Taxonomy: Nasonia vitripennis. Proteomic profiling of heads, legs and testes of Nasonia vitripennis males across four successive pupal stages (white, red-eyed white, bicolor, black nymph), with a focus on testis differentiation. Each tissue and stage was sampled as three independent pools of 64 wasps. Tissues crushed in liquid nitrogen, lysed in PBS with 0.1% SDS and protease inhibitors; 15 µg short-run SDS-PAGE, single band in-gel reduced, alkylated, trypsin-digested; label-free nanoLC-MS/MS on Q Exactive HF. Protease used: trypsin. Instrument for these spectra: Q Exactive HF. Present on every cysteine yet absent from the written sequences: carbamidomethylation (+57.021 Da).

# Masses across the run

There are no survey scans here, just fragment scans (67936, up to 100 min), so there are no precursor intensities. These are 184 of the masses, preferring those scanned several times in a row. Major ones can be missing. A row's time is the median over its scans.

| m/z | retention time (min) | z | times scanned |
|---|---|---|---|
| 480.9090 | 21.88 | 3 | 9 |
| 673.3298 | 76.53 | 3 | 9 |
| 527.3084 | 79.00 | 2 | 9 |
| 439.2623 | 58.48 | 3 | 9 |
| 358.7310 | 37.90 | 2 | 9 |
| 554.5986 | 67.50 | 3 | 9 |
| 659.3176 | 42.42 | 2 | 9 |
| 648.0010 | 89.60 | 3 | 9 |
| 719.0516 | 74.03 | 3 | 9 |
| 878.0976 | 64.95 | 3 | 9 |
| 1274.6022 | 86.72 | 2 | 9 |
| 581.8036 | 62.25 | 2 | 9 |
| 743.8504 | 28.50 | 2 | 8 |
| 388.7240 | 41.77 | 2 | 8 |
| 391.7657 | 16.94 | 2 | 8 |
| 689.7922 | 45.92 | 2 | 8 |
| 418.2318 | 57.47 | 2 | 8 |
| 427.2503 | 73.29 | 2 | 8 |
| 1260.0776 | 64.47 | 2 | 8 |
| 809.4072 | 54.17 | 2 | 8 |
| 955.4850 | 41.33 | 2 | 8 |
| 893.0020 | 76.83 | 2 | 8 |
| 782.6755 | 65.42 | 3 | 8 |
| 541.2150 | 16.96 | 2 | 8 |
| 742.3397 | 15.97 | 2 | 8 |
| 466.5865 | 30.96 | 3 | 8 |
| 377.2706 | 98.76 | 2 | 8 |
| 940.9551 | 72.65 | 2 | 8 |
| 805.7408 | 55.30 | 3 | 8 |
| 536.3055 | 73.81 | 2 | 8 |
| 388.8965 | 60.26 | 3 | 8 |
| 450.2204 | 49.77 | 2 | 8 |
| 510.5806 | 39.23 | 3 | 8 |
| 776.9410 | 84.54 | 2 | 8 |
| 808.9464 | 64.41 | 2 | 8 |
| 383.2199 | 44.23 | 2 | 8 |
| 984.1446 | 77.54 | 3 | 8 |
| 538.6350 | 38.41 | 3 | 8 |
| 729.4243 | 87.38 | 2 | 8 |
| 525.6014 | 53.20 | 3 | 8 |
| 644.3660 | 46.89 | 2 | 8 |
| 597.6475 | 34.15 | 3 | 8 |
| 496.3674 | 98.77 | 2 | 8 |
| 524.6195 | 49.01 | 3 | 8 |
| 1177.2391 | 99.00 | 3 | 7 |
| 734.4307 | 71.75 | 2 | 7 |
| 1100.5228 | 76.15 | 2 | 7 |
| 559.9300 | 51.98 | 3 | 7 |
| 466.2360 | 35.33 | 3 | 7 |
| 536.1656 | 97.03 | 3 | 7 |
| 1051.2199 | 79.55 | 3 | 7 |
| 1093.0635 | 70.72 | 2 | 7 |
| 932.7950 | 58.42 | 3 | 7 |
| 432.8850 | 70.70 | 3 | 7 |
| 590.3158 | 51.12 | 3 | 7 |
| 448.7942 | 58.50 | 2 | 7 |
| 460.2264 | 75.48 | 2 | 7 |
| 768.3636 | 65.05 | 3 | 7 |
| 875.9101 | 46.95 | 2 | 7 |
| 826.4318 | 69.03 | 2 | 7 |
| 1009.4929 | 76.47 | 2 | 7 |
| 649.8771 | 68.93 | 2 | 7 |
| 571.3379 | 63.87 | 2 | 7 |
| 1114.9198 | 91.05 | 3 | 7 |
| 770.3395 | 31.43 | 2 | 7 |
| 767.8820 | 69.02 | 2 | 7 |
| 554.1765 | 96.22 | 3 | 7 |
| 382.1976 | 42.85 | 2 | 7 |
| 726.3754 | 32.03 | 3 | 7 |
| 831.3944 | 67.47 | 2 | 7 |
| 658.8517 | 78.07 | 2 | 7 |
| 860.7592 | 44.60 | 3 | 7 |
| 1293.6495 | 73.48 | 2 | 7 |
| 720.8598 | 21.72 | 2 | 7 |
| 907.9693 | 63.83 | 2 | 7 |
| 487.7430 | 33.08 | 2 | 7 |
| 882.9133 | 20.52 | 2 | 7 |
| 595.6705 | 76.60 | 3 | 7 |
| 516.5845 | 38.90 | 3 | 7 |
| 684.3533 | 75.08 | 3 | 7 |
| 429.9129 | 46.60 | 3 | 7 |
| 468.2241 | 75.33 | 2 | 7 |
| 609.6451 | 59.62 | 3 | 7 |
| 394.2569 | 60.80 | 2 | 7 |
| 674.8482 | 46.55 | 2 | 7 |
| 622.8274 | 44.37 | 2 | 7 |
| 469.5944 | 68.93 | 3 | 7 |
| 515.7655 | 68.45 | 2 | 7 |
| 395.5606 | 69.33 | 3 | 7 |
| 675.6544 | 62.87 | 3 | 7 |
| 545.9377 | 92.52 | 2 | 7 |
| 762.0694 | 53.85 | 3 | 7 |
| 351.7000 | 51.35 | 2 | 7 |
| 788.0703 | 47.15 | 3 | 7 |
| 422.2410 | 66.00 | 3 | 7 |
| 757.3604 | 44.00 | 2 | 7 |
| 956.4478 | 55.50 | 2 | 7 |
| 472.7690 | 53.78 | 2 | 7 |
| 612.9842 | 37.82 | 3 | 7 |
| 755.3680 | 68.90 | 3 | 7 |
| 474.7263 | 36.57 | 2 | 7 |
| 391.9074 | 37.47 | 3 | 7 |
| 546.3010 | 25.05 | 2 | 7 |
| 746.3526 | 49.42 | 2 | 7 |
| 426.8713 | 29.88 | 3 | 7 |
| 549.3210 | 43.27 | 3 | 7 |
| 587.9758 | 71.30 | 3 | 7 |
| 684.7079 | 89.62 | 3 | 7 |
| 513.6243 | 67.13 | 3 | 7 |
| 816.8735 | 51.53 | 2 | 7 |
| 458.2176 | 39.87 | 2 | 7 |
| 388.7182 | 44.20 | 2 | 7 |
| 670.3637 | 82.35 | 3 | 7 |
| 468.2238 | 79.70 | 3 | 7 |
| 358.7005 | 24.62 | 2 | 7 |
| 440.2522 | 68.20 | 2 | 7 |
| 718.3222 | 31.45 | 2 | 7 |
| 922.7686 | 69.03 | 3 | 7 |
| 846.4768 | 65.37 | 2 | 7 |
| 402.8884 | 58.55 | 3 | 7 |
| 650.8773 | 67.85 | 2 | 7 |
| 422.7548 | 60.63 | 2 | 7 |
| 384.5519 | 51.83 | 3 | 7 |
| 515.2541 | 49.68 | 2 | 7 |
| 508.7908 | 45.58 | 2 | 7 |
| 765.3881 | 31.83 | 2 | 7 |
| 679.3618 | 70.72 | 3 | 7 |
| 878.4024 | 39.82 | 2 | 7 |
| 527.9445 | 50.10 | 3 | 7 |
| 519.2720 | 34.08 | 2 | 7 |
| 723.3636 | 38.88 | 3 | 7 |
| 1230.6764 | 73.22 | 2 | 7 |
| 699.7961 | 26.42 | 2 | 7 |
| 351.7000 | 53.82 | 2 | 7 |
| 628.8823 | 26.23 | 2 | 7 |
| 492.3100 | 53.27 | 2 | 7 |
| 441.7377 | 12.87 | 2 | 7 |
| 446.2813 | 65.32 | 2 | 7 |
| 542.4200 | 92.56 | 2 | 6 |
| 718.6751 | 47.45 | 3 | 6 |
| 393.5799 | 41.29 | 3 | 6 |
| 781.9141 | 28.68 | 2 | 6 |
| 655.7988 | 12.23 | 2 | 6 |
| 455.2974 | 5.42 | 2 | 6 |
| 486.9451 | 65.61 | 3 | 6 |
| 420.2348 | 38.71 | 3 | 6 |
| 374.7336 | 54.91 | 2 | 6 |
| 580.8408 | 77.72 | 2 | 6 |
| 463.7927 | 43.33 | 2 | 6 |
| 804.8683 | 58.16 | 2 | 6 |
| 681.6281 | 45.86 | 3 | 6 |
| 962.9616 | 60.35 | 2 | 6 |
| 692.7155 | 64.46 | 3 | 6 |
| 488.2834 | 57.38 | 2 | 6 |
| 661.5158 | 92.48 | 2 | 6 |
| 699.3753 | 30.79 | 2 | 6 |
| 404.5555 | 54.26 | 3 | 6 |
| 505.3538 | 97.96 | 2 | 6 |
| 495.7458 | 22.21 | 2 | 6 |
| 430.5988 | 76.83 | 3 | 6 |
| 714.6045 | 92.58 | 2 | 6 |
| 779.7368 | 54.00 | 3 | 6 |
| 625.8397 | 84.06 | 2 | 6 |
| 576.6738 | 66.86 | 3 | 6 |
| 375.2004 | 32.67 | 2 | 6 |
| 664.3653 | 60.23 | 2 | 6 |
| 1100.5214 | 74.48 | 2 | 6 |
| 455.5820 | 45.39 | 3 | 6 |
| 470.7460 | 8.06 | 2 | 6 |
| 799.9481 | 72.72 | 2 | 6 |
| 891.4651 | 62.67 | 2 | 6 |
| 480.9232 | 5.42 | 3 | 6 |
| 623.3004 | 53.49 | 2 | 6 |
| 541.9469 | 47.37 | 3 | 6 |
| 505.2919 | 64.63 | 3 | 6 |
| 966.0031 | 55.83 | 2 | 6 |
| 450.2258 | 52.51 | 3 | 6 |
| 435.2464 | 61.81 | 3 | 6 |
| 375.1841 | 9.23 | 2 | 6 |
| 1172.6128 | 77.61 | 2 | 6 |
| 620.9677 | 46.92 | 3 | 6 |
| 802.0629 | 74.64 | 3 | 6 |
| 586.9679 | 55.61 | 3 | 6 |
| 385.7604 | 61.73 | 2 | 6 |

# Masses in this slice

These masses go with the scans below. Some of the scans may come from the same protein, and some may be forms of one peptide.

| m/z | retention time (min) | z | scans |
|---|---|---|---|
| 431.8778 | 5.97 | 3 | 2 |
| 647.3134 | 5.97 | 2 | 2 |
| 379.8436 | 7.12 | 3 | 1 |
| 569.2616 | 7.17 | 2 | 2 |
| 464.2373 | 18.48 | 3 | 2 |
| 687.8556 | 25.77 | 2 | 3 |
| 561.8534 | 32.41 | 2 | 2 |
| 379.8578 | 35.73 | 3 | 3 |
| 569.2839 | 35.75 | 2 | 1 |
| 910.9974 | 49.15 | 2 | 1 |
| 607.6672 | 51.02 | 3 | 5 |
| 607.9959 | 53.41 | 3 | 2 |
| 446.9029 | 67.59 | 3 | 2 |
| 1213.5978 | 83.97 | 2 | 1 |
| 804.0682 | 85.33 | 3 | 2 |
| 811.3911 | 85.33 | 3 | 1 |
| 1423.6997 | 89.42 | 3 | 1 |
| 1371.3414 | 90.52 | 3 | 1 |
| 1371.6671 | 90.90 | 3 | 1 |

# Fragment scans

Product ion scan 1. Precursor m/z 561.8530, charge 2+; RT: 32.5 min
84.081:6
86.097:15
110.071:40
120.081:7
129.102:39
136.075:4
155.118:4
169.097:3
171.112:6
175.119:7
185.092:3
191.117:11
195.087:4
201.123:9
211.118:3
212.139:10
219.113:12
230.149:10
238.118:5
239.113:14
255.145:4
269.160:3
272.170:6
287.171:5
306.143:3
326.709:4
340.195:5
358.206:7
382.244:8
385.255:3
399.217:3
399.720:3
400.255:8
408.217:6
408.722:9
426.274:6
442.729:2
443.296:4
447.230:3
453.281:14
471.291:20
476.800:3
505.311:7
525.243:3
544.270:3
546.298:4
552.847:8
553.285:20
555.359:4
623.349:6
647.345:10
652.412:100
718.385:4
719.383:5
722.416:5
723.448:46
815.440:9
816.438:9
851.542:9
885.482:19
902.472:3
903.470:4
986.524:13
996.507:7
Peak labels: 175.12: y1 +R, 272.17: y2 +P, 385.26: y3 +I, 555.36: y5 +GI, 652.41: y6 +P, 326.71: y6(2+), 723.45: y7 +A, 476.80: y9(2+) +TK, 505.31: y10(2+) +G, 171.11: b2 +IG, 400.26: b4 +TK, 471.29: b5 +A, 851.54: b9, 426.27: b9(2+), 255.15: y2-NH3, 382.24: b4-H2O, 453.28: b5-H2O, 443.30: a5, 552.85: p-H2O(2+), 169.10: int(AP), 212.14: int(TK-H2O), 230.15: int(TK), 269.16: int(GTK-H2O), 287.17: int(GTK), 358.21: int(GTKA), 84.08: Imm-K-NH3, 86.10: Imm-L/I
Top hit: IGTKAPGIIPR
Confidence in the match: secure
Protein: ATP synthase subunit alpha (100118763, A0A7M6UW39)
Apparently also in the isolation window: AFSPATVNTGR (2+, m/z 560.79): 219.11: b2, 306.14: b3, 447.23: y4, 546.30: y5, 647.35: y6, 718.39: y7, 815.44: y8, 902.47: y9

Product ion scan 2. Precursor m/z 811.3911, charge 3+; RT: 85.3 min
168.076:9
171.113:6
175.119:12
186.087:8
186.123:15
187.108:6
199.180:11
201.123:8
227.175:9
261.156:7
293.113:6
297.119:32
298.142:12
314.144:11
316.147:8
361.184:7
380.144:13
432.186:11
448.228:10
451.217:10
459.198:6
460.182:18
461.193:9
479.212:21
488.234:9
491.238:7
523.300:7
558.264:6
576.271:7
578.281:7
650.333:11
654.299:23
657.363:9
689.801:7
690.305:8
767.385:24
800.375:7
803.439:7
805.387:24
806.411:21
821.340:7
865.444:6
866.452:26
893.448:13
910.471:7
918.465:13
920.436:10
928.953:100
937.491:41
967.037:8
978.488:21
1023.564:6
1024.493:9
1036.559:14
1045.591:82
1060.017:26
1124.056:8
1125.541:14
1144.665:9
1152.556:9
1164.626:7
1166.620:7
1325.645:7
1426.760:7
Peak labels: 175.12: y1 +R, 491.24: y4 +CGV, 654.30: y5 +Y, 767.39: y6 +I, 866.45: y7 +V, 937.49: y8 +A, 1036.56: y9 +V, 1164.63: y10 +Q, 928.95: y16(2+), 978.49: y17(2+) +V, 1060.02: y18(2+) +Y, 1124.06: y19(2+) +Q, 1152.56: y20(2+) +G, 186.09: b2 +QG, 314.14: b3 +Q, 576.27: b5 +YV, 920.44: y16-NH3(2+), 168.08: b2-H2O, 297.12: b3-NH3, 459.20: b4-H2O, 460.18: b4-NH3, 558.26: b5-H2O, 805.39: p-H2O(3+), 171.11: int(VA)
Top hit: QGQYVPMAIEEQVAVIYCGVR with a sodium ion in place of a proton (+21.982 Da) (unlocalised)
Confidence in the match: probable
Protein: ATP synthase subunit alpha (100118763, A0A7M6UW39)

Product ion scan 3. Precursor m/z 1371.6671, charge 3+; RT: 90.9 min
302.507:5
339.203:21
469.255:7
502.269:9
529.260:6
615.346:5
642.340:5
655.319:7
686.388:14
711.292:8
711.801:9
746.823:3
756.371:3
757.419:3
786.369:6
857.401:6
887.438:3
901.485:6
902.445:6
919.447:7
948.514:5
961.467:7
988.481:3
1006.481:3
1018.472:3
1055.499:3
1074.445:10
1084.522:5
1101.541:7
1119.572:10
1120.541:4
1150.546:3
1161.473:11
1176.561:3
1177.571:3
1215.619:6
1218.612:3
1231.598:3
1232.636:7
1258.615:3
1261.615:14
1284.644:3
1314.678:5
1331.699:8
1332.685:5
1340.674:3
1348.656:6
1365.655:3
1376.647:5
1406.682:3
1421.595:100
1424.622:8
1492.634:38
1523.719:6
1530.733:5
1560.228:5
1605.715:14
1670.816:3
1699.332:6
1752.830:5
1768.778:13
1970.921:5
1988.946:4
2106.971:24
Peak labels: 469.26: y3 +FFR, 655.32: y5 +GE, 786.37: y6 +M, 857.40: y7 +A, 1074.45: y9 +GC, 1161.47: y10 +S, 1421.60: y12 +PY, 711.29: y12(2+), 1492.63: y13 +A, 746.82: y13(2+), 1605.72: y14 +L, 1768.78: y15 +Y, 2106.97: y18 +PLQ, 1261.62: y36(3+), 529.26: b6, 642.34: b7 +I, 919.45: b9 +NY, 1006.48: b10 +S, 1119.57: b11 +I, 1232.64: b12 +I, 1331.70: b13 +V, 988.48: b10-H2O, 1101.54: b11-H2O, 1215.62: b12-NH3, 1314.68: b13-NH3, 1988.95: b21-NH3, 1365.66: p-NH3(3+), 339.20: int(PLQ), 615.35: int(PLQYL), 686.39: int(PLQYLA)
Top hit: LTDAGAINYSIIVSATASDAAPLQYLAPYSGCAMGEFFR selected as M+1
Confidence in the match: probable
Protein: ATP synthase subunit alpha (100118763, A0A7M6UW39)

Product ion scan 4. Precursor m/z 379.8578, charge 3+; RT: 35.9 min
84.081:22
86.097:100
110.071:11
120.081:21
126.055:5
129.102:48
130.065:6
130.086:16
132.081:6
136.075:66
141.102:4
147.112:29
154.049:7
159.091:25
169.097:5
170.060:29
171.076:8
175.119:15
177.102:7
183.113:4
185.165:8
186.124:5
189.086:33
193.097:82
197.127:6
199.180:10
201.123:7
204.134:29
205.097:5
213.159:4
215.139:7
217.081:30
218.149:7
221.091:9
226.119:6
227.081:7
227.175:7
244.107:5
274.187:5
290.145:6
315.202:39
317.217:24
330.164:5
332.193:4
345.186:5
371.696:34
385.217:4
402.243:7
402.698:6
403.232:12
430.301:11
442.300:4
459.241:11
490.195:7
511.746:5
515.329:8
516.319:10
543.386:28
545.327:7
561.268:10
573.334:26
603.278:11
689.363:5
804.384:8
Peak labels: 147.11: y1 +K, 218.15: y2 +A, 315.20: y3 +P, 561.27: y5 +MD, 689.36: y6 +K, 345.19: y6(2+), 804.38: y7 +D, 402.70: y7(2+), 459.24: y8(2+) +L, 221.09: b2 +GY, 129.10: y1-H2O, 130.09: y1-NH3, 201.12: y2-NH3, 193.10: a2, 490.20: int(DKMD), 84.08: Imm-K-NH3, 86.10: Imm-L/I, 136.08: Imm-Y
Top hit: GYLDKMDPAK
Confidence in the match: secure
Protein: ATP synthase subunit alpha (100118763, A0A7M6UW39)

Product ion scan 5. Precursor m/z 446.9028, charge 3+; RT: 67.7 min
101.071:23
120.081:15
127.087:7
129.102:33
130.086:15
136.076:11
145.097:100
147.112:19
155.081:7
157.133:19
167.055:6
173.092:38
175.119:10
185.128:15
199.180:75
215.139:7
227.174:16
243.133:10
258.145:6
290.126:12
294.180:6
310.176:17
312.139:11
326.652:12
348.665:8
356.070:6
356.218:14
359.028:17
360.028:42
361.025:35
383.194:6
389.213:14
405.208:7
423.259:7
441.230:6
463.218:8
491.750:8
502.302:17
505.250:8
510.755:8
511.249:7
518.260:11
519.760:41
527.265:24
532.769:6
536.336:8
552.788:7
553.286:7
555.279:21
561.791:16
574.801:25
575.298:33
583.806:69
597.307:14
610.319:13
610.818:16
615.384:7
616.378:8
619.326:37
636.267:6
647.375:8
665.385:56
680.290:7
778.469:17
Peak labels: 147.11: y1 +K, 389.21: y3 +NQ, 502.30: y4 +I, 615.38: y5 +I, 491.75: y8(2+) +ID[+37.9469]T, 527.27: y9(2+) +A, 583.81: y10(2+) +L, 619.33: y11(2+) +A, 173.09: b2 +TA, 129.10: y1-H2O, 130.09: y1-NH3, 258.15: y2-NH3, 518.26: y9-H2O(2+), 574.80: y10-H2O(2+), 575.30: y10-NH3(2+), 610.32: y11-H2O(2+), 610.82: y11-NH3(2+), 155.08: b2-H2O, 145.10: a2, 441.23: p-NH3(3+), 101.07: Imm-Q
Top hit: TALAIDTIINQK, carrying a calcium ion in place of two protons (+37.947 Da) at an undetermined site
Confidence in the match: probable
Protein: ATP synthase subunit alpha (100118763, A0A7M6UW39)

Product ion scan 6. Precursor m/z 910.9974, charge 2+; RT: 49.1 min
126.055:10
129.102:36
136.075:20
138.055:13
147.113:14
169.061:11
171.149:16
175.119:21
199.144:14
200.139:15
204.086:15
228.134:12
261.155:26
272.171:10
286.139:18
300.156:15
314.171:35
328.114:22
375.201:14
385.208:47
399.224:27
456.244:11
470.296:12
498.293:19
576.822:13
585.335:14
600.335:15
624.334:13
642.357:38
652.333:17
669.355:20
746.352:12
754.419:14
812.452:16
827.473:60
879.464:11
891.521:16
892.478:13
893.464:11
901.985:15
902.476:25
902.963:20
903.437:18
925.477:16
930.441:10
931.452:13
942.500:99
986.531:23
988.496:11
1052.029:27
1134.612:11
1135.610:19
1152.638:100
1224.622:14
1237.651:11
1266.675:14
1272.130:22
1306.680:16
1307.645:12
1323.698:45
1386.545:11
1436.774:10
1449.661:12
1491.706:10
Peak labels: 147.11: y1 +K, 261.16: y2 +N, 375.20: y3 +N, 585.34: y5 +PL, 642.36: y6 +G, 827.47: y8 +GK, 942.50: y9 +D, 1152.64: y11 +PI, 576.82: y11(2+), 1266.68: y12 +N, 1323.70: y13 +G, 1436.77: y14 +L, 754.42: y15(2+) +A, 199.14: b2 +VV, 314.17: b3 +D, 385.21: b4 +A, 498.29: b5 +L, 669.36: b7 +GN, 129.10: y1-H2O, 925.48: y9-NH3, 1135.61: y11-NH3, 1306.68: y13-NH3, 652.33: b7-NH3, 171.15: a2, 470.30: a5, 901.99: p-H2O(2+), 902.48: p-NH3(2+), 200.14: int(LN-CO), 228.13: int(LN), 286.14: int(VDA), 300.16: int(DAL), 399.22: int(VDAL)
Top hit: VVDALGNPIDGKGPLNNK
Confidence in the match: secure
Protein: ATP synthase subunit alpha (100118763, A0A7M6UW39)

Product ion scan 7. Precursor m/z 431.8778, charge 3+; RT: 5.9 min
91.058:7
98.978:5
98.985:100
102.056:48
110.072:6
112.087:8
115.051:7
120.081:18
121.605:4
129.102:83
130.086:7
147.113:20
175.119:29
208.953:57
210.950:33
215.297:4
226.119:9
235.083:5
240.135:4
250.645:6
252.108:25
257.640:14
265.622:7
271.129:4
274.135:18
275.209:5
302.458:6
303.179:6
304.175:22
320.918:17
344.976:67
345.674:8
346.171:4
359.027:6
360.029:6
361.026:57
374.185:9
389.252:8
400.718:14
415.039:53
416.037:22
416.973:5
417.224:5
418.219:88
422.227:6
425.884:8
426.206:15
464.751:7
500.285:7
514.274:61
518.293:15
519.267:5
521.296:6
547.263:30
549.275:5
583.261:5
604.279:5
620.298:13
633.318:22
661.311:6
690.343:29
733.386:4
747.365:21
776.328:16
Peak labels: 147.11: y1 +K, 275.21: y2 +K, 389.25: y3 +N, 518.29: y4 +E, 633.32: y5 +D, 690.34: y6 +G, 345.67: y6(2+), 747.37: y7 +G, 374.19: y7(2+), 304.18: b2 +RF, 418.22: b3 +N, 547.26: b4 +E, 274.14: b4(2+), 604.28: b5 +G, 661.31: b6 +G, 776.33: b7 +D, 129.10: y1-H2O, 130.09: y1-NH3, 500.29: y4-H2O, 250.65: y4-H2O(2+), 265.62: b4-NH3(2+), 519.27: a4, 426.21: p-NH3(3+), 102.06: Imm-E, 112.09: Imm-R-NH3, 120.08: Imm-F
Top hit: RFNEGGDENKK
Confidence in the match: secure
Protein: ATP synthase subunit alpha (100118763, A0A7M6UW39)

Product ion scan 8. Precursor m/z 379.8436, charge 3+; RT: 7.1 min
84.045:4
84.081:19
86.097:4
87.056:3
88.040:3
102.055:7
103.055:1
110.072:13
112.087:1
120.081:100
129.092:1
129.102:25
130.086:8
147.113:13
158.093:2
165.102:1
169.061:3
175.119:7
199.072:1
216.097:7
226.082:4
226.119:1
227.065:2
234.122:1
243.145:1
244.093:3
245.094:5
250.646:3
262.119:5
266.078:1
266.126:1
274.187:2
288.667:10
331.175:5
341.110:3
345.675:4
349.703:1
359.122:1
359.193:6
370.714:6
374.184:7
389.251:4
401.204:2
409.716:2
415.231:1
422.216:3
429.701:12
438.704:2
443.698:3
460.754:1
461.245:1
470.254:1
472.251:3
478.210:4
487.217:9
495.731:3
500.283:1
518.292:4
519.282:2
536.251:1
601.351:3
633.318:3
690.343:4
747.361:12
Compared with scan 7, this peptide measures about 156.10 Da lighter. Shared peaks include that scan's y1, y3, y4, y5, y6, y6(2+), y7 and y7(2+). Moved by the same mass: scan 7's b3 to 262.12 (b2 here).
Peak labels: 147.11: y1 +K, 389.25: y3 +NK, 518.29: y4 +E, 633.32: y5 +D, 690.34: y6 +G, 345.68: y6(2+), 747.36: y7 +G, 374.18: y7(2+), 438.70: y8(2+) +E, 495.73: y9(2+) +N, 262.12: b2 +FN, 129.10: y1-H2O, 130.09: y1-NH3, 500.28: y4-H2O, 250.65: y4-H2O(2+), 429.70: y8-H2O(2+), 487.22: y9-NH3(2+), 245.09: b2-NH3, 234.12: a2, 216.10: int(NE-CO), 226.08: int(NE-H2O), 243.15: int(NK), 244.09: int(NE), 341.11: int(DEN-H2O), 359.12: int(DEN), 84.05: Imm-E-H2O, 84.08: Imm-K-NH3, 87.06: Imm-N, 88.04: Imm-D, 102.06: Imm-E, 120.08: Imm-F
Top hit: FNEGGDENKK
Confidence in the match: secure
Protein: ATP synthase subunit alpha (100118763, A0A7M6UW39)

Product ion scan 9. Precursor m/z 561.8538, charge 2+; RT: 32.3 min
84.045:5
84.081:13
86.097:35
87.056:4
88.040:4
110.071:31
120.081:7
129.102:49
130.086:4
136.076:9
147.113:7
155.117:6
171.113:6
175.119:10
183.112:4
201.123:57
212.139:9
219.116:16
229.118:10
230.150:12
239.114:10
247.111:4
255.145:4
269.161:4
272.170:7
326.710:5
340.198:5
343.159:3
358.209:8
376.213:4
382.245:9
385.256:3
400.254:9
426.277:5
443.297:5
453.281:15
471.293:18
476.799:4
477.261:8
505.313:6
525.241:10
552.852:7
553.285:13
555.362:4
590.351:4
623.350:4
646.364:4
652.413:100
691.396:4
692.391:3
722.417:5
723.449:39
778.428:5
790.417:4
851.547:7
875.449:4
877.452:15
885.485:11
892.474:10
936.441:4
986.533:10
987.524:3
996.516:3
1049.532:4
The same precursor as scan 1 and at about the same time. Shared peaks include scan 1's y2, y3, y5, y6, y6(2+), y7, y9(2+) and y10(2+).
Peak labels: 175.12: y1 +R, 272.17: y2 +P, 385.26: y3 +I, 555.36: y5 +GI, 652.41: y6 +P, 326.71: y6(2+), 723.45: y7 +A, 476.80: y9(2+) +TK, 505.31: y10(2+) +G, 171.11: b2 +IG, 400.25: b4 +TK, 471.29: b5 +A, 851.55: b9, 426.28: b9(2+), 255.15: y2-NH3, 382.25: b4-H2O, 453.28: b5-H2O, 443.30: a5, 552.85: p-H2O(2+), 212.14: int(TK-H2O), 230.15: int(TK), 358.21: int(GTKA), 84.08: Imm-K-NH3, 86.10: Imm-L/I
Top hit: IGTKAPGIIPR
Confidence in the match: secure
Protein: ATP synthase subunit alpha (100118763, A0A7M6UW39)

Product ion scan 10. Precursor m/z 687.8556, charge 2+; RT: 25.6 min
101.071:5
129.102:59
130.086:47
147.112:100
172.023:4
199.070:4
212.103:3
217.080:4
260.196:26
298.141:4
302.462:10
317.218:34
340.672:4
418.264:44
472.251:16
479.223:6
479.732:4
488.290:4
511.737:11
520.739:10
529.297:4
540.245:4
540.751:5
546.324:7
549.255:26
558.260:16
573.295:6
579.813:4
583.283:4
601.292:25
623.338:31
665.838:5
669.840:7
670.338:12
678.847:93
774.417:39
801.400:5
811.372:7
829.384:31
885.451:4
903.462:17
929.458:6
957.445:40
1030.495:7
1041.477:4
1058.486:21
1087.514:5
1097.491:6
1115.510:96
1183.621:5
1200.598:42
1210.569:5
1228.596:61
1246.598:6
Peak labels: 147.11: y1 +K, 260.20: y2 +I, 317.22: y3 +G, 418.26: y4 +T, 546.32: y5 +Q, 774.42: y7 +PM, 903.46: y8 +E, 579.81: y10(2+) +VR, 623.34: y11(2+) +S, 217.08: b2 +ES, 472.25: b4 +VR, 601.29: b5 +E, 829.38: b7 +PM, 957.45: b8 +Q, 479.22: b8(2+), 1058.49: b9 +T, 1115.51: b10 +G, 558.26: b10(2+), 1228.60: b11 +I, 129.10: y1-H2O, 130.09: y1-NH3, 529.30: y5-NH3, 885.45: y8-H2O, 199.07: b2-H2O, 298.14: b3-H2O, 583.28: b5-H2O, 340.67: b6-H2O(2+), 811.37: b7-H2O, 520.74: b9-H2O(2+), 1097.49: b10-H2O, 549.26: b10-H2O(2+), 573.30: a5, 1030.50: a9, 1087.51: a10, 1200.60: a11, 678.85: p-H2O(2+), 101.07: Imm-Q
Top hit: ESVREPMQTGIK
Confidence in the match: secure
Protein: ATP synthase subunit alpha (100118763, A0A7M6UW39)

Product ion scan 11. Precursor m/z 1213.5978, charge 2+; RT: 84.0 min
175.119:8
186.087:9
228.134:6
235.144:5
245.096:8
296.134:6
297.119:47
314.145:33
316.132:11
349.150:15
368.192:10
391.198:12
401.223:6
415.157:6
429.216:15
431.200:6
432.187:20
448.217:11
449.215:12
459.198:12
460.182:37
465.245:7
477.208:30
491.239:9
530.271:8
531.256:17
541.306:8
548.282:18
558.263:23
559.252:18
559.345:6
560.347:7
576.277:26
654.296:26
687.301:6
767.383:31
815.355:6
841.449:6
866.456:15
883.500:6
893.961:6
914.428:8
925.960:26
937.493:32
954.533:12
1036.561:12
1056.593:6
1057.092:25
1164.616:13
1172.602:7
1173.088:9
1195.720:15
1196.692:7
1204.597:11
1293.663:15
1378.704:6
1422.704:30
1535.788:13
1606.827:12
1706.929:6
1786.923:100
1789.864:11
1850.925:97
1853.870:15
Relative to scan 2, the neutral mass is about 5.97 Da lighter. Shared peaks include scan 2's b5, y1, y4, y6, y7, y8, y9 and y10. Moved by the same mass, divided by the ion's charge: that scan's y16(2+) to 925.96.
Peak labels: 175.12: y1 +R, 491.24: y4 +CGV, 767.38: y6 +IY, 866.46: y7 +V, 937.49: y8 +A, 1036.56: y9 +V, 1164.62: y10 +Q, 1293.66: y11 +E, 1422.70: y12 +E, 1535.79: y13 +I, 1606.83: y14 +A, 1850.93: y16 +PM[+15.9949], 925.96: y16(2+), 186.09: b2 +QG, 314.15: b3 +Q, 477.21: b4 +Y, 576.28: b5 +V, 1786.92: y16-CH4SO, 893.96: y16-CH4SO(2+), 296.13: b3-H2O, 297.12: b3-NH3, 459.20: b4-H2O, 460.18: b4-NH3, 558.26: b5-H2O, 559.25: b5-NH3, 449.22: a4, 548.28: a5, 1204.60: p-H2O(2+), 228.13: int(QV), 245.10: int(PM[+15.9949]), 316.13: int(PM[+15.9949]A), 349.15: int(GQY), 391.20: int(QYV), 429.22: int(PM[+15.9949]AI), 448.22: int(GQYV), 687.30: int(PM[+15.9949]AIEE)
Top hit: QGQYVPM[+15.9949]AIEEQVAVIYCGVR
Confidence in the match: secure
Protein: ATP synthase subunit alpha (100118763, A0A7M6UW39)

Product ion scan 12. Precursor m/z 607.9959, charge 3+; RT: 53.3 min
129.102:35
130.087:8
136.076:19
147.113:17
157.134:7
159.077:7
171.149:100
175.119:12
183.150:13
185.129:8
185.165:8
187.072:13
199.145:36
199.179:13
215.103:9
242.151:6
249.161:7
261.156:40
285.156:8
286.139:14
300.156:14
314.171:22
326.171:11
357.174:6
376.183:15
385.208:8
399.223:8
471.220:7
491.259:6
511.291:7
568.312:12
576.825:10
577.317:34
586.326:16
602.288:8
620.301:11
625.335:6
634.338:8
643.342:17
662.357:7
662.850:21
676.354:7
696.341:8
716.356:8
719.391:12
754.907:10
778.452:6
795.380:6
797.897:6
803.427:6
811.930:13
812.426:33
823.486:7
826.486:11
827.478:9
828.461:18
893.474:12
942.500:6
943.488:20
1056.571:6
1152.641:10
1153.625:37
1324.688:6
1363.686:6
Against scan 6, this peptide measures about 0.99 Da heavier. Recurring here: scan 6's b2, b3, b4, y1 and y2. Shifted by that mass: that scan's y3 to 376.18, y5 to 586.33, y6 to 643.34, y8 to 828.46, y9 to 943.49.
Peak labels: 147.11: y1 +K, 261.16: y2 +N, 376.18: y3 +N[+0.9840], 586.33: y5 +PL, 643.34: y6 +G, 828.46: y8 +GK, 943.49: y9 +D, 1056.57: y10 +I, 1153.63: y11 +P, 577.32: y11(2+), 634.34: y12(2+) +N, 1324.69: y13 +G, 662.85: y13(2+), 719.39: y14(2+) +L, 754.91: y15(2+) +A, 812.43: y16(2+) +D, 199.15: b2 +VV, 314.17: b3 +D, 385.21: b4 +A, 129.10: y1-H2O, 130.09: y1-NH3, 568.31: y11-H2O(2+), 625.34: y12-H2O(2+), 171.15: a2, 157.13: int(AL-CO), 159.08: int(DA-CO), 185.13: int(AL), 187.07: int(DA), 215.10: int(VD), 242.15: int(ALG), 285.16: int(LGN), 286.14: int(VDA), 300.16: int(DAL), 326.17: int(PID), 399.22: int(VDAL), 511.29: int(PIDGK)
Top hit: VVDALGNPIDGKGPLN[+0.9840]NK
Confidence in the match: probable
Protein: ATP synthase subunit alpha (100118763, A0A7M6UW39)

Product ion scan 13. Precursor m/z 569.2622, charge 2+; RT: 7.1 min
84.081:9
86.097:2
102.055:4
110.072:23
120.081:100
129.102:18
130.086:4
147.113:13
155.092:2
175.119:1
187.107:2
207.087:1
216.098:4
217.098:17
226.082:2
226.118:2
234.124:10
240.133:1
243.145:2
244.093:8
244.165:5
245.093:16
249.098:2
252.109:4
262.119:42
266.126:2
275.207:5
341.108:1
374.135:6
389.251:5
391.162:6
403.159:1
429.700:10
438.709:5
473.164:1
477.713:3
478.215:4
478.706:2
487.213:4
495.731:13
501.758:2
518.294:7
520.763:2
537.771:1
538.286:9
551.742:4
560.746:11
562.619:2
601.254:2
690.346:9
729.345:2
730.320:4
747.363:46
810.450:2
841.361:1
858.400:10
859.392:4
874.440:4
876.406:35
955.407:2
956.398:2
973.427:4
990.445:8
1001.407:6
Same neutral mass as scan 8, in a different charge state and at about the same time. The peaks in common include scan 8's b2, y1, y3, y4, y6, y7, y8(2+) and y9(2+).
Peak labels: 147.11: y1 +K, 275.21: y2 +K, 389.25: y3 +N, 518.29: y4 +E, 690.35: y6 +GD, 747.36: y7 +G, 876.41: y8 +E, 438.71: y8(2+), 990.45: y9 +N, 495.73: y9(2+), 262.12: b2 +FN, 391.16: b3 +E, 129.10: y1-H2O, 130.09: y1-NH3, 858.40: y8-H2O, 429.70: y8-H2O(2+), 973.43: y9-NH3, 245.09: b2-NH3, 374.14: b3-NH3, 234.12: a2, 560.75: p-NH3(2+), 216.10: int(NE-CO), 226.08: int(NE-H2O), 243.15: int(NK), 244.09: int(NE), 487.21: int(DENK), 84.08: Imm-K-NH3, 102.06: Imm-E, 120.08: Imm-F
Top hit: FNEGGDENKK
Confidence in the match: secure
Protein: ATP synthase subunit alpha (100118763, A0A7M6UW39)

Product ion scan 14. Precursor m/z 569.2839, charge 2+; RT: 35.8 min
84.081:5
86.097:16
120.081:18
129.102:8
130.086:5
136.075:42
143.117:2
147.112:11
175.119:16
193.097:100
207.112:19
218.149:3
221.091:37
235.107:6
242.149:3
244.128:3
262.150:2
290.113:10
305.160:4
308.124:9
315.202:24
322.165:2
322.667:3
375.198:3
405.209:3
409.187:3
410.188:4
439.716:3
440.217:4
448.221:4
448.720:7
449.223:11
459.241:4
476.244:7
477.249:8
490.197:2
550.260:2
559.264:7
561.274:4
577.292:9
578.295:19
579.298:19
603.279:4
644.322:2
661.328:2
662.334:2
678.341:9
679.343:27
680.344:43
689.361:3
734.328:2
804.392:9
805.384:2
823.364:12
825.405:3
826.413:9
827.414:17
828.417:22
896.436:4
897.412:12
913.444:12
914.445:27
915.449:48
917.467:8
The same neutral mass as scan 4, at another charge and at about the same time. The peaks in common include that scan's b2, y1, y2, y3, y5, y6, y7 and y8(2+).
Peak labels: 147.11: y1 +K, 218.15: y2 +A, 315.20: y3 +P, 561.27: y5 +MD, 689.36: y6 +K, 804.39: y7 +D, 917.47: y8 +L, 459.24: y8(2+), 221.09: b2 +GY, 577.29: b5 +LDK, 823.36: b7 +MD, 129.10: y1-H2O, 130.09: y1-NH3, 193.10: a2, 490.20: int(DKMD), 84.08: Imm-K-NH3, 86.10: Imm-L/I, 136.08: Imm-Y
Top hit: GYLDKMDPAK
Confidence in the match: secure
Protein: ATP synthase subunit alpha (100118763, A0A7M6UW39)

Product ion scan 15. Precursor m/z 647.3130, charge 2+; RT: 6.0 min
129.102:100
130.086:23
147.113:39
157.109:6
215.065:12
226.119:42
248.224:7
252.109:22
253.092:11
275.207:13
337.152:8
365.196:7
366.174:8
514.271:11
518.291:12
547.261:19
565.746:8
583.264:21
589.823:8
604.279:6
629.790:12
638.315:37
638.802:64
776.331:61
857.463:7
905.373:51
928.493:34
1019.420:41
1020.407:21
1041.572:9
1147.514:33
Same neutral mass as scan 7, in a different charge state and at about the same time. The peaks in common include that scan's b4, b5, b7, y1, y2 and y4.
Peak labels: 147.11: y1 +K, 275.21: y2 +K, 518.29: y4 +EN, 547.26: b4, 604.28: b5 +G, 776.33: b7 +GD, 905.37: b8 +E, 1019.42: b9 +N, 1147.51: b10 +K, 129.10: y1-H2O, 130.09: y1-NH3, 565.75: b10-NH3(2+), 638.80: p-NH3(2+)
Top hit: RFNEGGDENKK
Confidence in the match: secure
Protein: ATP synthase subunit alpha (100118763, A0A7M6UW39)
Apparently also in the isolation window: NHIASQKPQNR (2+, m/z 646.84): 252.11: b2, 514.27: y4, 857.46: y7, 928.49: y8, 1041.57: y9

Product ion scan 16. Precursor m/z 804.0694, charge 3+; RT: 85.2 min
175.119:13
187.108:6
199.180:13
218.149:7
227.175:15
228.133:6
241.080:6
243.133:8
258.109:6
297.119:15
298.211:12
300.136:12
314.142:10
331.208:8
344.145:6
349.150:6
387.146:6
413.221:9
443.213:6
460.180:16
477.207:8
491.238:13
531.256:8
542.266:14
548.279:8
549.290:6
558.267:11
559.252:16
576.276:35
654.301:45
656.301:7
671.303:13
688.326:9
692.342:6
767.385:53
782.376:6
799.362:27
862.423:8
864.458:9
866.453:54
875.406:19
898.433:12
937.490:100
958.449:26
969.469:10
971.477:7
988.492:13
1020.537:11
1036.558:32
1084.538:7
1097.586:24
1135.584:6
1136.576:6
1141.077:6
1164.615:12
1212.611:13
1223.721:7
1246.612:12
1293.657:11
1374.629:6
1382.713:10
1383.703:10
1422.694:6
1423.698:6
Relative to scan 11, the neutral mass is about 15.99 Da lighter. Shared peaks include that scan's y4, y6, y7, y8, y9, y10, y11 and y12.
Peak labels: 175.12: y1 +R, 331.21: y3 +GV, 491.24: y4 +C, 654.30: y5 +Y, 767.39: y6 +I, 866.45: y7 +V, 937.49: y8 +A, 1036.56: y9 +V, 1164.62: y10 +Q, 1293.66: y11 +E, 1422.69: y12 +E, 314.14: b3 +QGQ, 477.21: b4 +Y, 576.28: b5 +V, 875.41: b8 +PMA, 988.49: b9 +I, 1374.63: b12 +EEQ, 297.12: b3-NH3, 460.18: b4-NH3, 558.27: b5-H2O, 559.25: b5-NH3, 656.30: b6-NH3, 548.28: a5, 228.13: int(QV), 243.13: int(IE), 258.11: int(EQ), 300.14: int(PMA), 349.15: int(GQY), 413.22: int(PMAI), 443.21: int(AIEE), 542.27: int(PMAIE), 671.30: int(PMAIEE), 1423.70: y12+i
Top hit: QGQYVPMAIEEQVAVIYCGVR
Confidence in the match: secure
Protein: ATP synthase subunit alpha (100118763, A0A7M6UW39)

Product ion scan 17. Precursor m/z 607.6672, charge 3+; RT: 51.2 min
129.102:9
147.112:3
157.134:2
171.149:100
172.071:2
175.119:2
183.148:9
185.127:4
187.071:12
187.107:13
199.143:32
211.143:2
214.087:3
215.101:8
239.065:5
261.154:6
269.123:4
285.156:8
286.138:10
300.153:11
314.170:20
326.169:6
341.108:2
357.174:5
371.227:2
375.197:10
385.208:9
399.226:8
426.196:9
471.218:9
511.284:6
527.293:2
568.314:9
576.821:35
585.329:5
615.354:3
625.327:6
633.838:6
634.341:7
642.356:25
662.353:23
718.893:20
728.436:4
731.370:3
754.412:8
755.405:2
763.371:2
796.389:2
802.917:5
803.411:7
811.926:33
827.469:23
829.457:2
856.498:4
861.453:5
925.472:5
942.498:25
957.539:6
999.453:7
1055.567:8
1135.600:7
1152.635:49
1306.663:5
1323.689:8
The same neutral mass as scan 6, in a different charge state, but 2 min later. Shared peaks include scan 6's y5, y6, y8, y9, y11, y11(2+), y13 and y15(2+).
Peak labels: 147.11: y1 +K, 261.15: y2 +N, 375.20: y3 +N, 585.33: y5 +PL, 642.36: y6 +G, 827.47: y8 +GK, 942.50: y9 +D, 1055.57: y10 +I, 1152.64: y11 +P, 576.82: y11(2+), 633.84: y12(2+) +N, 1323.69: y13 +G, 662.35: y13(2+), 718.89: y14(2+) +L, 754.41: y15(2+) +A, 811.93: y16(2+) +D, 861.45: y17(2+) +V, 199.14: b2 +VV, 314.17: b3 +D, 385.21: b4 +A, 129.10: y1-H2O, 568.31: y5-NH3, 625.33: y6-NH3, 925.47: y9-NH3, 1135.60: y11-NH3, 1306.66: y13-NH3, 802.92: y16-H2O(2+), 803.41: y16-NH3(2+), 171.15: a2, 157.13: int(AL-CO), 172.07: int(GN), 183.15: int(PI-CO), 185.13: int(AL), 187.07: int(DA), 187.11: int(VD-CO), 211.14: int(PI), 215.10: int(VD), 269.12: int(GNP), 285.16: int(LGN), 286.14: int(VDA), 300.15: int(DAL), 326.17: int(PID), 357.17: int(DALG), 511.28: int(PIDGK), 634.34: y12(2+)+i
Top hit: VVDALGNPIDGKGPLNNK
Confidence in the match: secure
Protein: ATP synthase subunit alpha (100118763, A0A7M6UW39)

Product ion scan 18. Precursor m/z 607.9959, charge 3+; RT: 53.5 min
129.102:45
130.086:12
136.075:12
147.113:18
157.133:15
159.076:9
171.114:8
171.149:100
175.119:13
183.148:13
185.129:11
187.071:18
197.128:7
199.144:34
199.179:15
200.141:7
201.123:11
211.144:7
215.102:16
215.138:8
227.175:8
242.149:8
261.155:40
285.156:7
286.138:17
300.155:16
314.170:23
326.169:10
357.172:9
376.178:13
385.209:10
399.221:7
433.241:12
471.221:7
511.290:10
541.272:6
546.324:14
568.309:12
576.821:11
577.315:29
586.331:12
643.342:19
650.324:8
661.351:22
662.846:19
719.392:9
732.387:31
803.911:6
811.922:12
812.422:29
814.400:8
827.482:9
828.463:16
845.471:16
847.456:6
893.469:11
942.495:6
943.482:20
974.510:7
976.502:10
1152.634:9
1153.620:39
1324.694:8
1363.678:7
The same precursor as scan 12 and at about the same time. Shared peaks include that scan's y8, y9, y11, y11(2+), y13, y13(2+), y14(2+) and y16(2+).
Peak labels: 147.11: y1 +K, 261.16: y2 +N, 376.18: y3 +N[+0.9840], 643.34: y6 +GPL, 828.46: y8 +GK, 943.48: y9 +D, 1153.62: y11 +PI, 577.32: y11(2+), 1324.69: y13 +GN, 662.85: y13(2+), 719.39: y14(2+) +L, 812.42: y16(2+) +DA, 199.14: b2 +VV, 314.17: b3 +D, 385.21: b4 +A, 129.10: y1-H2O, 130.09: y1-NH3, 568.31: y11-H2O(2+), 803.91: y16-NH3(2+), 976.50: b10-H2O, 171.15: a2, 157.13: int(AL-CO), 159.08: int(DA-CO), 171.11: int(LG), 183.15: int(PI-CO), 185.13: int(AL), 187.07: int(DA), 211.14: int(PI), 215.10: int(VD), 242.15: int(ALG), 285.16: int(LGN), 286.14: int(VDA), 300.16: int(DAL), 326.17: int(PID), 399.22: int(VDAL), 511.29: int(PIDGK)
Top hit: VVDALGNPIDGKGPLN[+0.9840]NK
Confidence in the match: probable
Other possibilities: VVDALGNPIDGKGPLNN[+0.9840]K (outside chance)
Too few site-determining ions to place the modification firmly.
Protein: ATP synthase subunit alpha (100118763, A0A7M6UW39)

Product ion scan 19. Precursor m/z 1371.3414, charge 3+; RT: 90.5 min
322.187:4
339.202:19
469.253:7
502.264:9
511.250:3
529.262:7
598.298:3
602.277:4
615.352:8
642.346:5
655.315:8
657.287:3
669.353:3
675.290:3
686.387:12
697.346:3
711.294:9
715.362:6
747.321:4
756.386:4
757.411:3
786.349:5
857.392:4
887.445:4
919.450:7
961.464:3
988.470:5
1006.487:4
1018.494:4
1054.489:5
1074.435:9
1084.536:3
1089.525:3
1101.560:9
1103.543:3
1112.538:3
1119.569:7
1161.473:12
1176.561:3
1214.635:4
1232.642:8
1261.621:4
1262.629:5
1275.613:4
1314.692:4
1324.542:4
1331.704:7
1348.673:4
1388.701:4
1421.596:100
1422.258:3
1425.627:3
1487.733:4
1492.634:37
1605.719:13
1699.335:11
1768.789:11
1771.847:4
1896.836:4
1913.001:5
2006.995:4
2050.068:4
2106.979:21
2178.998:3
Peak labels: 322.19: y2 +FR, 469.25: y3 +F, 598.30: y4 +E, 655.32: y5 +G, 786.35: y6 +M, 857.39: y7 +A, 1074.44: y9 +GC, 1161.47: y10 +S, 1324.54: y11 +Y, 1421.60: y12 +P, 711.29: y12(2+), 1492.63: y13 +A, 1605.72: y14 +L, 1768.79: y15 +Y, 1896.84: y16 +Q, 2106.98: y18 +PL, 1089.53: y19(2+) +A, 529.26: b6, 642.35: b7 +I, 756.39: b8 +N, 919.45: b9 +Y, 1006.49: b10 +S, 1119.57: b11 +I, 1232.64: b12 +I, 1331.70: b13 +V, 511.25: b6-H2O, 988.47: b10-H2O, 1101.56: b11-H2O, 1214.64: b12-H2O, 1314.69: b13-NH3, 339.20: int(PLQ), 502.26: int(PLQY), 615.35: int(PLQYL), 686.39: int(PLQYLA)
Top hit: LTDAGAINYSIIVSATASDAAPLQYLAPYSGCAMGEFFR
Confidence in the match: probable
Protein: ATP synthase subunit alpha (100118763, A0A7M6UW39)

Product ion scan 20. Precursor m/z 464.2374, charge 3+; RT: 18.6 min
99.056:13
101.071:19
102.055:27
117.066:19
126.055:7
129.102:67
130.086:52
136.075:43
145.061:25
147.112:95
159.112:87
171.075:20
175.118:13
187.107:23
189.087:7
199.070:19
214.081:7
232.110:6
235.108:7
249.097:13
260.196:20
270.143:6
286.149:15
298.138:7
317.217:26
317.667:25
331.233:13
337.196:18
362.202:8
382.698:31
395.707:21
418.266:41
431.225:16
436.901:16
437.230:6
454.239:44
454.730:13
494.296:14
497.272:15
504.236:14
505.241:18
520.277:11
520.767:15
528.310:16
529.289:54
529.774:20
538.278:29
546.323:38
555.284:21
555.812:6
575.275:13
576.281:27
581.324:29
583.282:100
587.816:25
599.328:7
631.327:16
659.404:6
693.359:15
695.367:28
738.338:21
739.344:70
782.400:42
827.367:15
Against scan 10, this peptide measures about 15.99 Da heavier. The peaks in common include that scan's y1, y2, y3, y4 and y5. Shifted by that mass, divided by the ion's charge: that scan's y10(2+) to 587.82, y11(2+) to 631.33.
Peak labels: 147.11: y1 +K, 260.20: y2 +I, 317.22: y3 +G, 159.11: y3(2+), 418.27: y4 +T, 546.32: y5 +Q, 693.36: y6 +M[+15.9949], 395.71: y7(2+) +P, 538.28: y9(2+) +RE, 587.82: y10(2+) +V, 631.33: y11(2+) +S, 129.10: y1-H2O, 130.09: y1-NH3, 528.31: y5-H2O, 555.81: y10-CH4SO(2+), 599.33: y11-CH4SO(2+), 199.07: b2-H2O, 298.14: b3-H2O, 454.24: b4-H2O, 583.28: b5-H2O, 827.37: b7-H2O, 102.06: a1, 189.09: a2, 187.11: int(SV), 286.15: int(RE), 101.07: Imm-Q
Top hit: ESVREPM[+15.9949]QTGIK
Confidence in the match: secure
Protein: ATP synthase subunit alpha (100118763, A0A7M6UW39)

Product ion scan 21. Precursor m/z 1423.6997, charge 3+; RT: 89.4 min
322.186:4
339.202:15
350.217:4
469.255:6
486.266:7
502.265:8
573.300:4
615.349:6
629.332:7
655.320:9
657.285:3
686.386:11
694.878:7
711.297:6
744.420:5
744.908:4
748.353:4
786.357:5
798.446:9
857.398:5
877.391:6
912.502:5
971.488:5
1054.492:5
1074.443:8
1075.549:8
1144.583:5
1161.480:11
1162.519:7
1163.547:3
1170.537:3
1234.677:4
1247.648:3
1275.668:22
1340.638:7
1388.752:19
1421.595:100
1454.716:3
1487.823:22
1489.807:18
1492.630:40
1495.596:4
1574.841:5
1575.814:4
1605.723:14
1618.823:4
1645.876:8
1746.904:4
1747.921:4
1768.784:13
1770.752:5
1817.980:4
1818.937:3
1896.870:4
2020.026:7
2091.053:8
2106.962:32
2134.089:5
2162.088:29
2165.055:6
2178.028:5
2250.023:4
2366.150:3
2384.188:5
Peak labels: 322.19: y2 +FR, 469.26: y3 +F, 655.32: y5 +GE, 786.36: y6 +M, 857.40: y7 +A, 1074.44: y9 +GC, 1161.48: y10 +S, 1421.60: y12 +PY, 711.30: y12(2+), 1492.63: y13 +A, 1605.72: y14 +L, 1768.78: y15 +Y, 1896.87: y16 +Q, 2106.96: y18 +PL, 2178.03: y19 +A, 486.27: b4, 798.45: b8, 912.50: b9 +N, 1075.55: b10 +Y, 1275.67: b12 +SI, 1388.75: b13 +I, 694.88: b13(2+), 1487.82: b14 +V, 744.42: b14(2+), 1574.84: b15 +S, 1645.88: b16 +A, 1746.90: b17 +T, 1817.98: b18 +A, 2020.03: b20 +SD, 2091.05: b21 +A, 2162.09: b22 +A, 1144.58: b11-H2O, 629.33: b12-H2O(2+), 339.20: int(PLQ), 502.27: int(PLQY), 615.35: int(PLQYL), 686.39: int(PLQYLA), 1747.92: b17+i
Top hit: RLTDAGAINYSIIVSATASDAAPLQYLAPYSGCAMGEFFR selected as M+1
Confidence in the match: secure
Protein: ATP synthase subunit alpha (100118763, A0A7M6UW39)

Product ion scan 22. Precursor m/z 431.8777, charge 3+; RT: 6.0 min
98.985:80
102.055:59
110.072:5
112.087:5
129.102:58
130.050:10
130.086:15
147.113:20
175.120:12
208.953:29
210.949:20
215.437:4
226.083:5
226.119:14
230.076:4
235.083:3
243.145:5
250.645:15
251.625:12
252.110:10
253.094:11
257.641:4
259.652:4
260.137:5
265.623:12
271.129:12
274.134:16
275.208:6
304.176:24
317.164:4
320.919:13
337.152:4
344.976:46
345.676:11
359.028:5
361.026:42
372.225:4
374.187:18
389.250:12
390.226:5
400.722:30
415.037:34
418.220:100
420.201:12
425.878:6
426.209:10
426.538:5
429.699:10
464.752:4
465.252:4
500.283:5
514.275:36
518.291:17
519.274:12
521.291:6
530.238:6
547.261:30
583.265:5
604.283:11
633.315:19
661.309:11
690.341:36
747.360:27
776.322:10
The same neutral mass as scan 15, in a different charge state and at about the same time. Recurring here: scan 15's b4, b5, b7, y1, y2 and y4.
Peak labels: 147.11: y1 +K, 275.21: y2 +K, 389.25: y3 +N, 518.29: y4 +E, 259.65: y4(2+), 633.32: y5 +D, 317.16: y5(2+), 690.34: y6 +G, 345.68: y6(2+), 747.36: y7 +G, 374.19: y7(2+), 304.18: b2 +RF, 418.22: b3 +N, 547.26: b4 +E, 274.13: b4(2+), 604.28: b5 +G, 661.31: b6 +G, 776.32: b7 +D, 129.10: y1-H2O, 130.09: y1-NH3, 372.23: y3-NH3, 500.28: y4-H2O, 250.65: y4-H2O(2+), 429.70: y8-H2O(2+), 530.24: b4-NH3, 265.62: b4-NH3(2+), 390.23: a3, 425.88: p-H2O(3+), 426.21: p-NH3(3+), 230.08: int(GGD), 243.15: int(NK), 102.06: Imm-E, 112.09: Imm-R-NH3
Top hit: RFNEGGDENKK
Confidence in the match: secure
Protein: ATP synthase subunit alpha (100118763, A0A7M6UW39)

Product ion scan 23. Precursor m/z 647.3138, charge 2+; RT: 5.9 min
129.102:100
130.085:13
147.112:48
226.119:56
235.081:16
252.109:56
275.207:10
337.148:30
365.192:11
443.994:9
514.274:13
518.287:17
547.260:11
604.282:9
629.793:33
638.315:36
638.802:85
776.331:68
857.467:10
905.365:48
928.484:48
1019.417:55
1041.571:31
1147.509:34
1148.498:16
The same neutral mass as scan 7, in a different charge state and at about the same time. Recurring here: scan 7's b4, b5, b7, y1, y2 and y4.
Peak labels: 147.11: y1 +K, 275.21: y2 +K, 518.29: y4 +EN, 547.26: b4, 604.28: b5 +G, 776.33: b7 +GD, 905.37: b8 +E, 1019.42: b9 +N, 1147.51: b10 +K, 129.10: y1-H2O, 130.09: y1-NH3, 638.80: p-NH3(2+)
Top hit: RFNEGGDENKK
Confidence in the match: secure
Protein: ATP synthase subunit alpha (100118763, A0A7M6UW39)

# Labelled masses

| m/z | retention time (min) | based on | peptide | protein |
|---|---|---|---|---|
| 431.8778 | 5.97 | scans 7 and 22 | RFNEGGDENKK | ATP synthase subunit alpha (A0A7M6UW39) |
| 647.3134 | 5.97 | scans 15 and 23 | RFNEGGDENKK | ATP synthase subunit alpha (A0A7M6UW39) |
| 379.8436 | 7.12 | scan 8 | FNEGGDENKK | ATP synthase subunit alpha (A0A7M6UW39) |
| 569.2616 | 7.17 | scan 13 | FNEGGDENKK | ATP synthase subunit alpha (A0A7M6UW39) |
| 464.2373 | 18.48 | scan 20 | ESVREPM[+15.9949]QTGIK | ATP synthase subunit alpha (A0A7M6UW39) |
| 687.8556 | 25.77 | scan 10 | ESVREPMQTGIK | ATP synthase subunit alpha (A0A7M6UW39) |
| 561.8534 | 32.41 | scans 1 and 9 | IGTKAPGIIPR | ATP synthase subunit alpha (A0A7M6UW39) |
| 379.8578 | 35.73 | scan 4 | GYLDKMDPAK | ATP synthase subunit alpha (A0A7M6UW39) |
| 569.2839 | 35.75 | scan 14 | GYLDKMDPAK | ATP synthase subunit alpha (A0A7M6UW39) |
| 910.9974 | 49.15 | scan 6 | VVDALGNPIDGKGPLNNK | ATP synthase subunit alpha (A0A7M6UW39) |
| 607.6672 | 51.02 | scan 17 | VVDALGNPIDGKGPLNNK | ATP synthase subunit alpha (A0A7M6UW39) |
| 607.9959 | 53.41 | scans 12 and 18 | VVDALGNPIDGKGPLN[+0.9840]NK | ATP synthase subunit alpha (A0A7M6UW39) |
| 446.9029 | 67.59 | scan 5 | TALAIDTIINQK with a calcium ion in place of two protons (+37.947 Da) (unlocalised) | ATP synthase subunit alpha (A0A7M6UW39) |
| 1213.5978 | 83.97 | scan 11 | QGQYVPM[+15.9949]AIEEQVAVIYCGVR | ATP synthase subunit alpha (A0A7M6UW39) |
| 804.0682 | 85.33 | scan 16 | QGQYVPMAIEEQVAVIYCGVR | ATP synthase subunit alpha (A0A7M6UW39) |
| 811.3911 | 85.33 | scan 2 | QGQYVPMAIEEQVAVIYCGVR and a sodium ion in place of a proton (+21.982 Da), position not fixed by the fragments | ATP synthase subunit alpha (A0A7M6UW39) |
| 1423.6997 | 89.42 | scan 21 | RLTDAGAINYSIIVSATASDAAPLQYLAPYSGCAMGEFFR selected as M+1 | ATP synthase subunit alpha (A0A7M6UW39) |
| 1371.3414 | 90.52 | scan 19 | LTDAGAINYSIIVSATASDAAPLQYLAPYSGCAMGEFFR | ATP synthase subunit alpha (A0A7M6UW39) |
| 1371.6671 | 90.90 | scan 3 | LTDAGAINYSIIVSATASDAAPLQYLAPYSGCAMGEFFR selected as M+1 | ATP synthase subunit alpha (A0A7M6UW39) |

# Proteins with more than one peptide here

- Scans 1, 2, 3, 4, 5, 6, 7, 8, 9, 10, 11, 12, 13, 14, 15, 16, 17, 18, 19, 20, 21, 22 and 23: 10 peptides of ATP synthase subunit alpha (100118763, A0A7M6UW39). These scans cover residues 143-160, 165-187, 212-234, 255-294 and 466-496 of its 546 residues.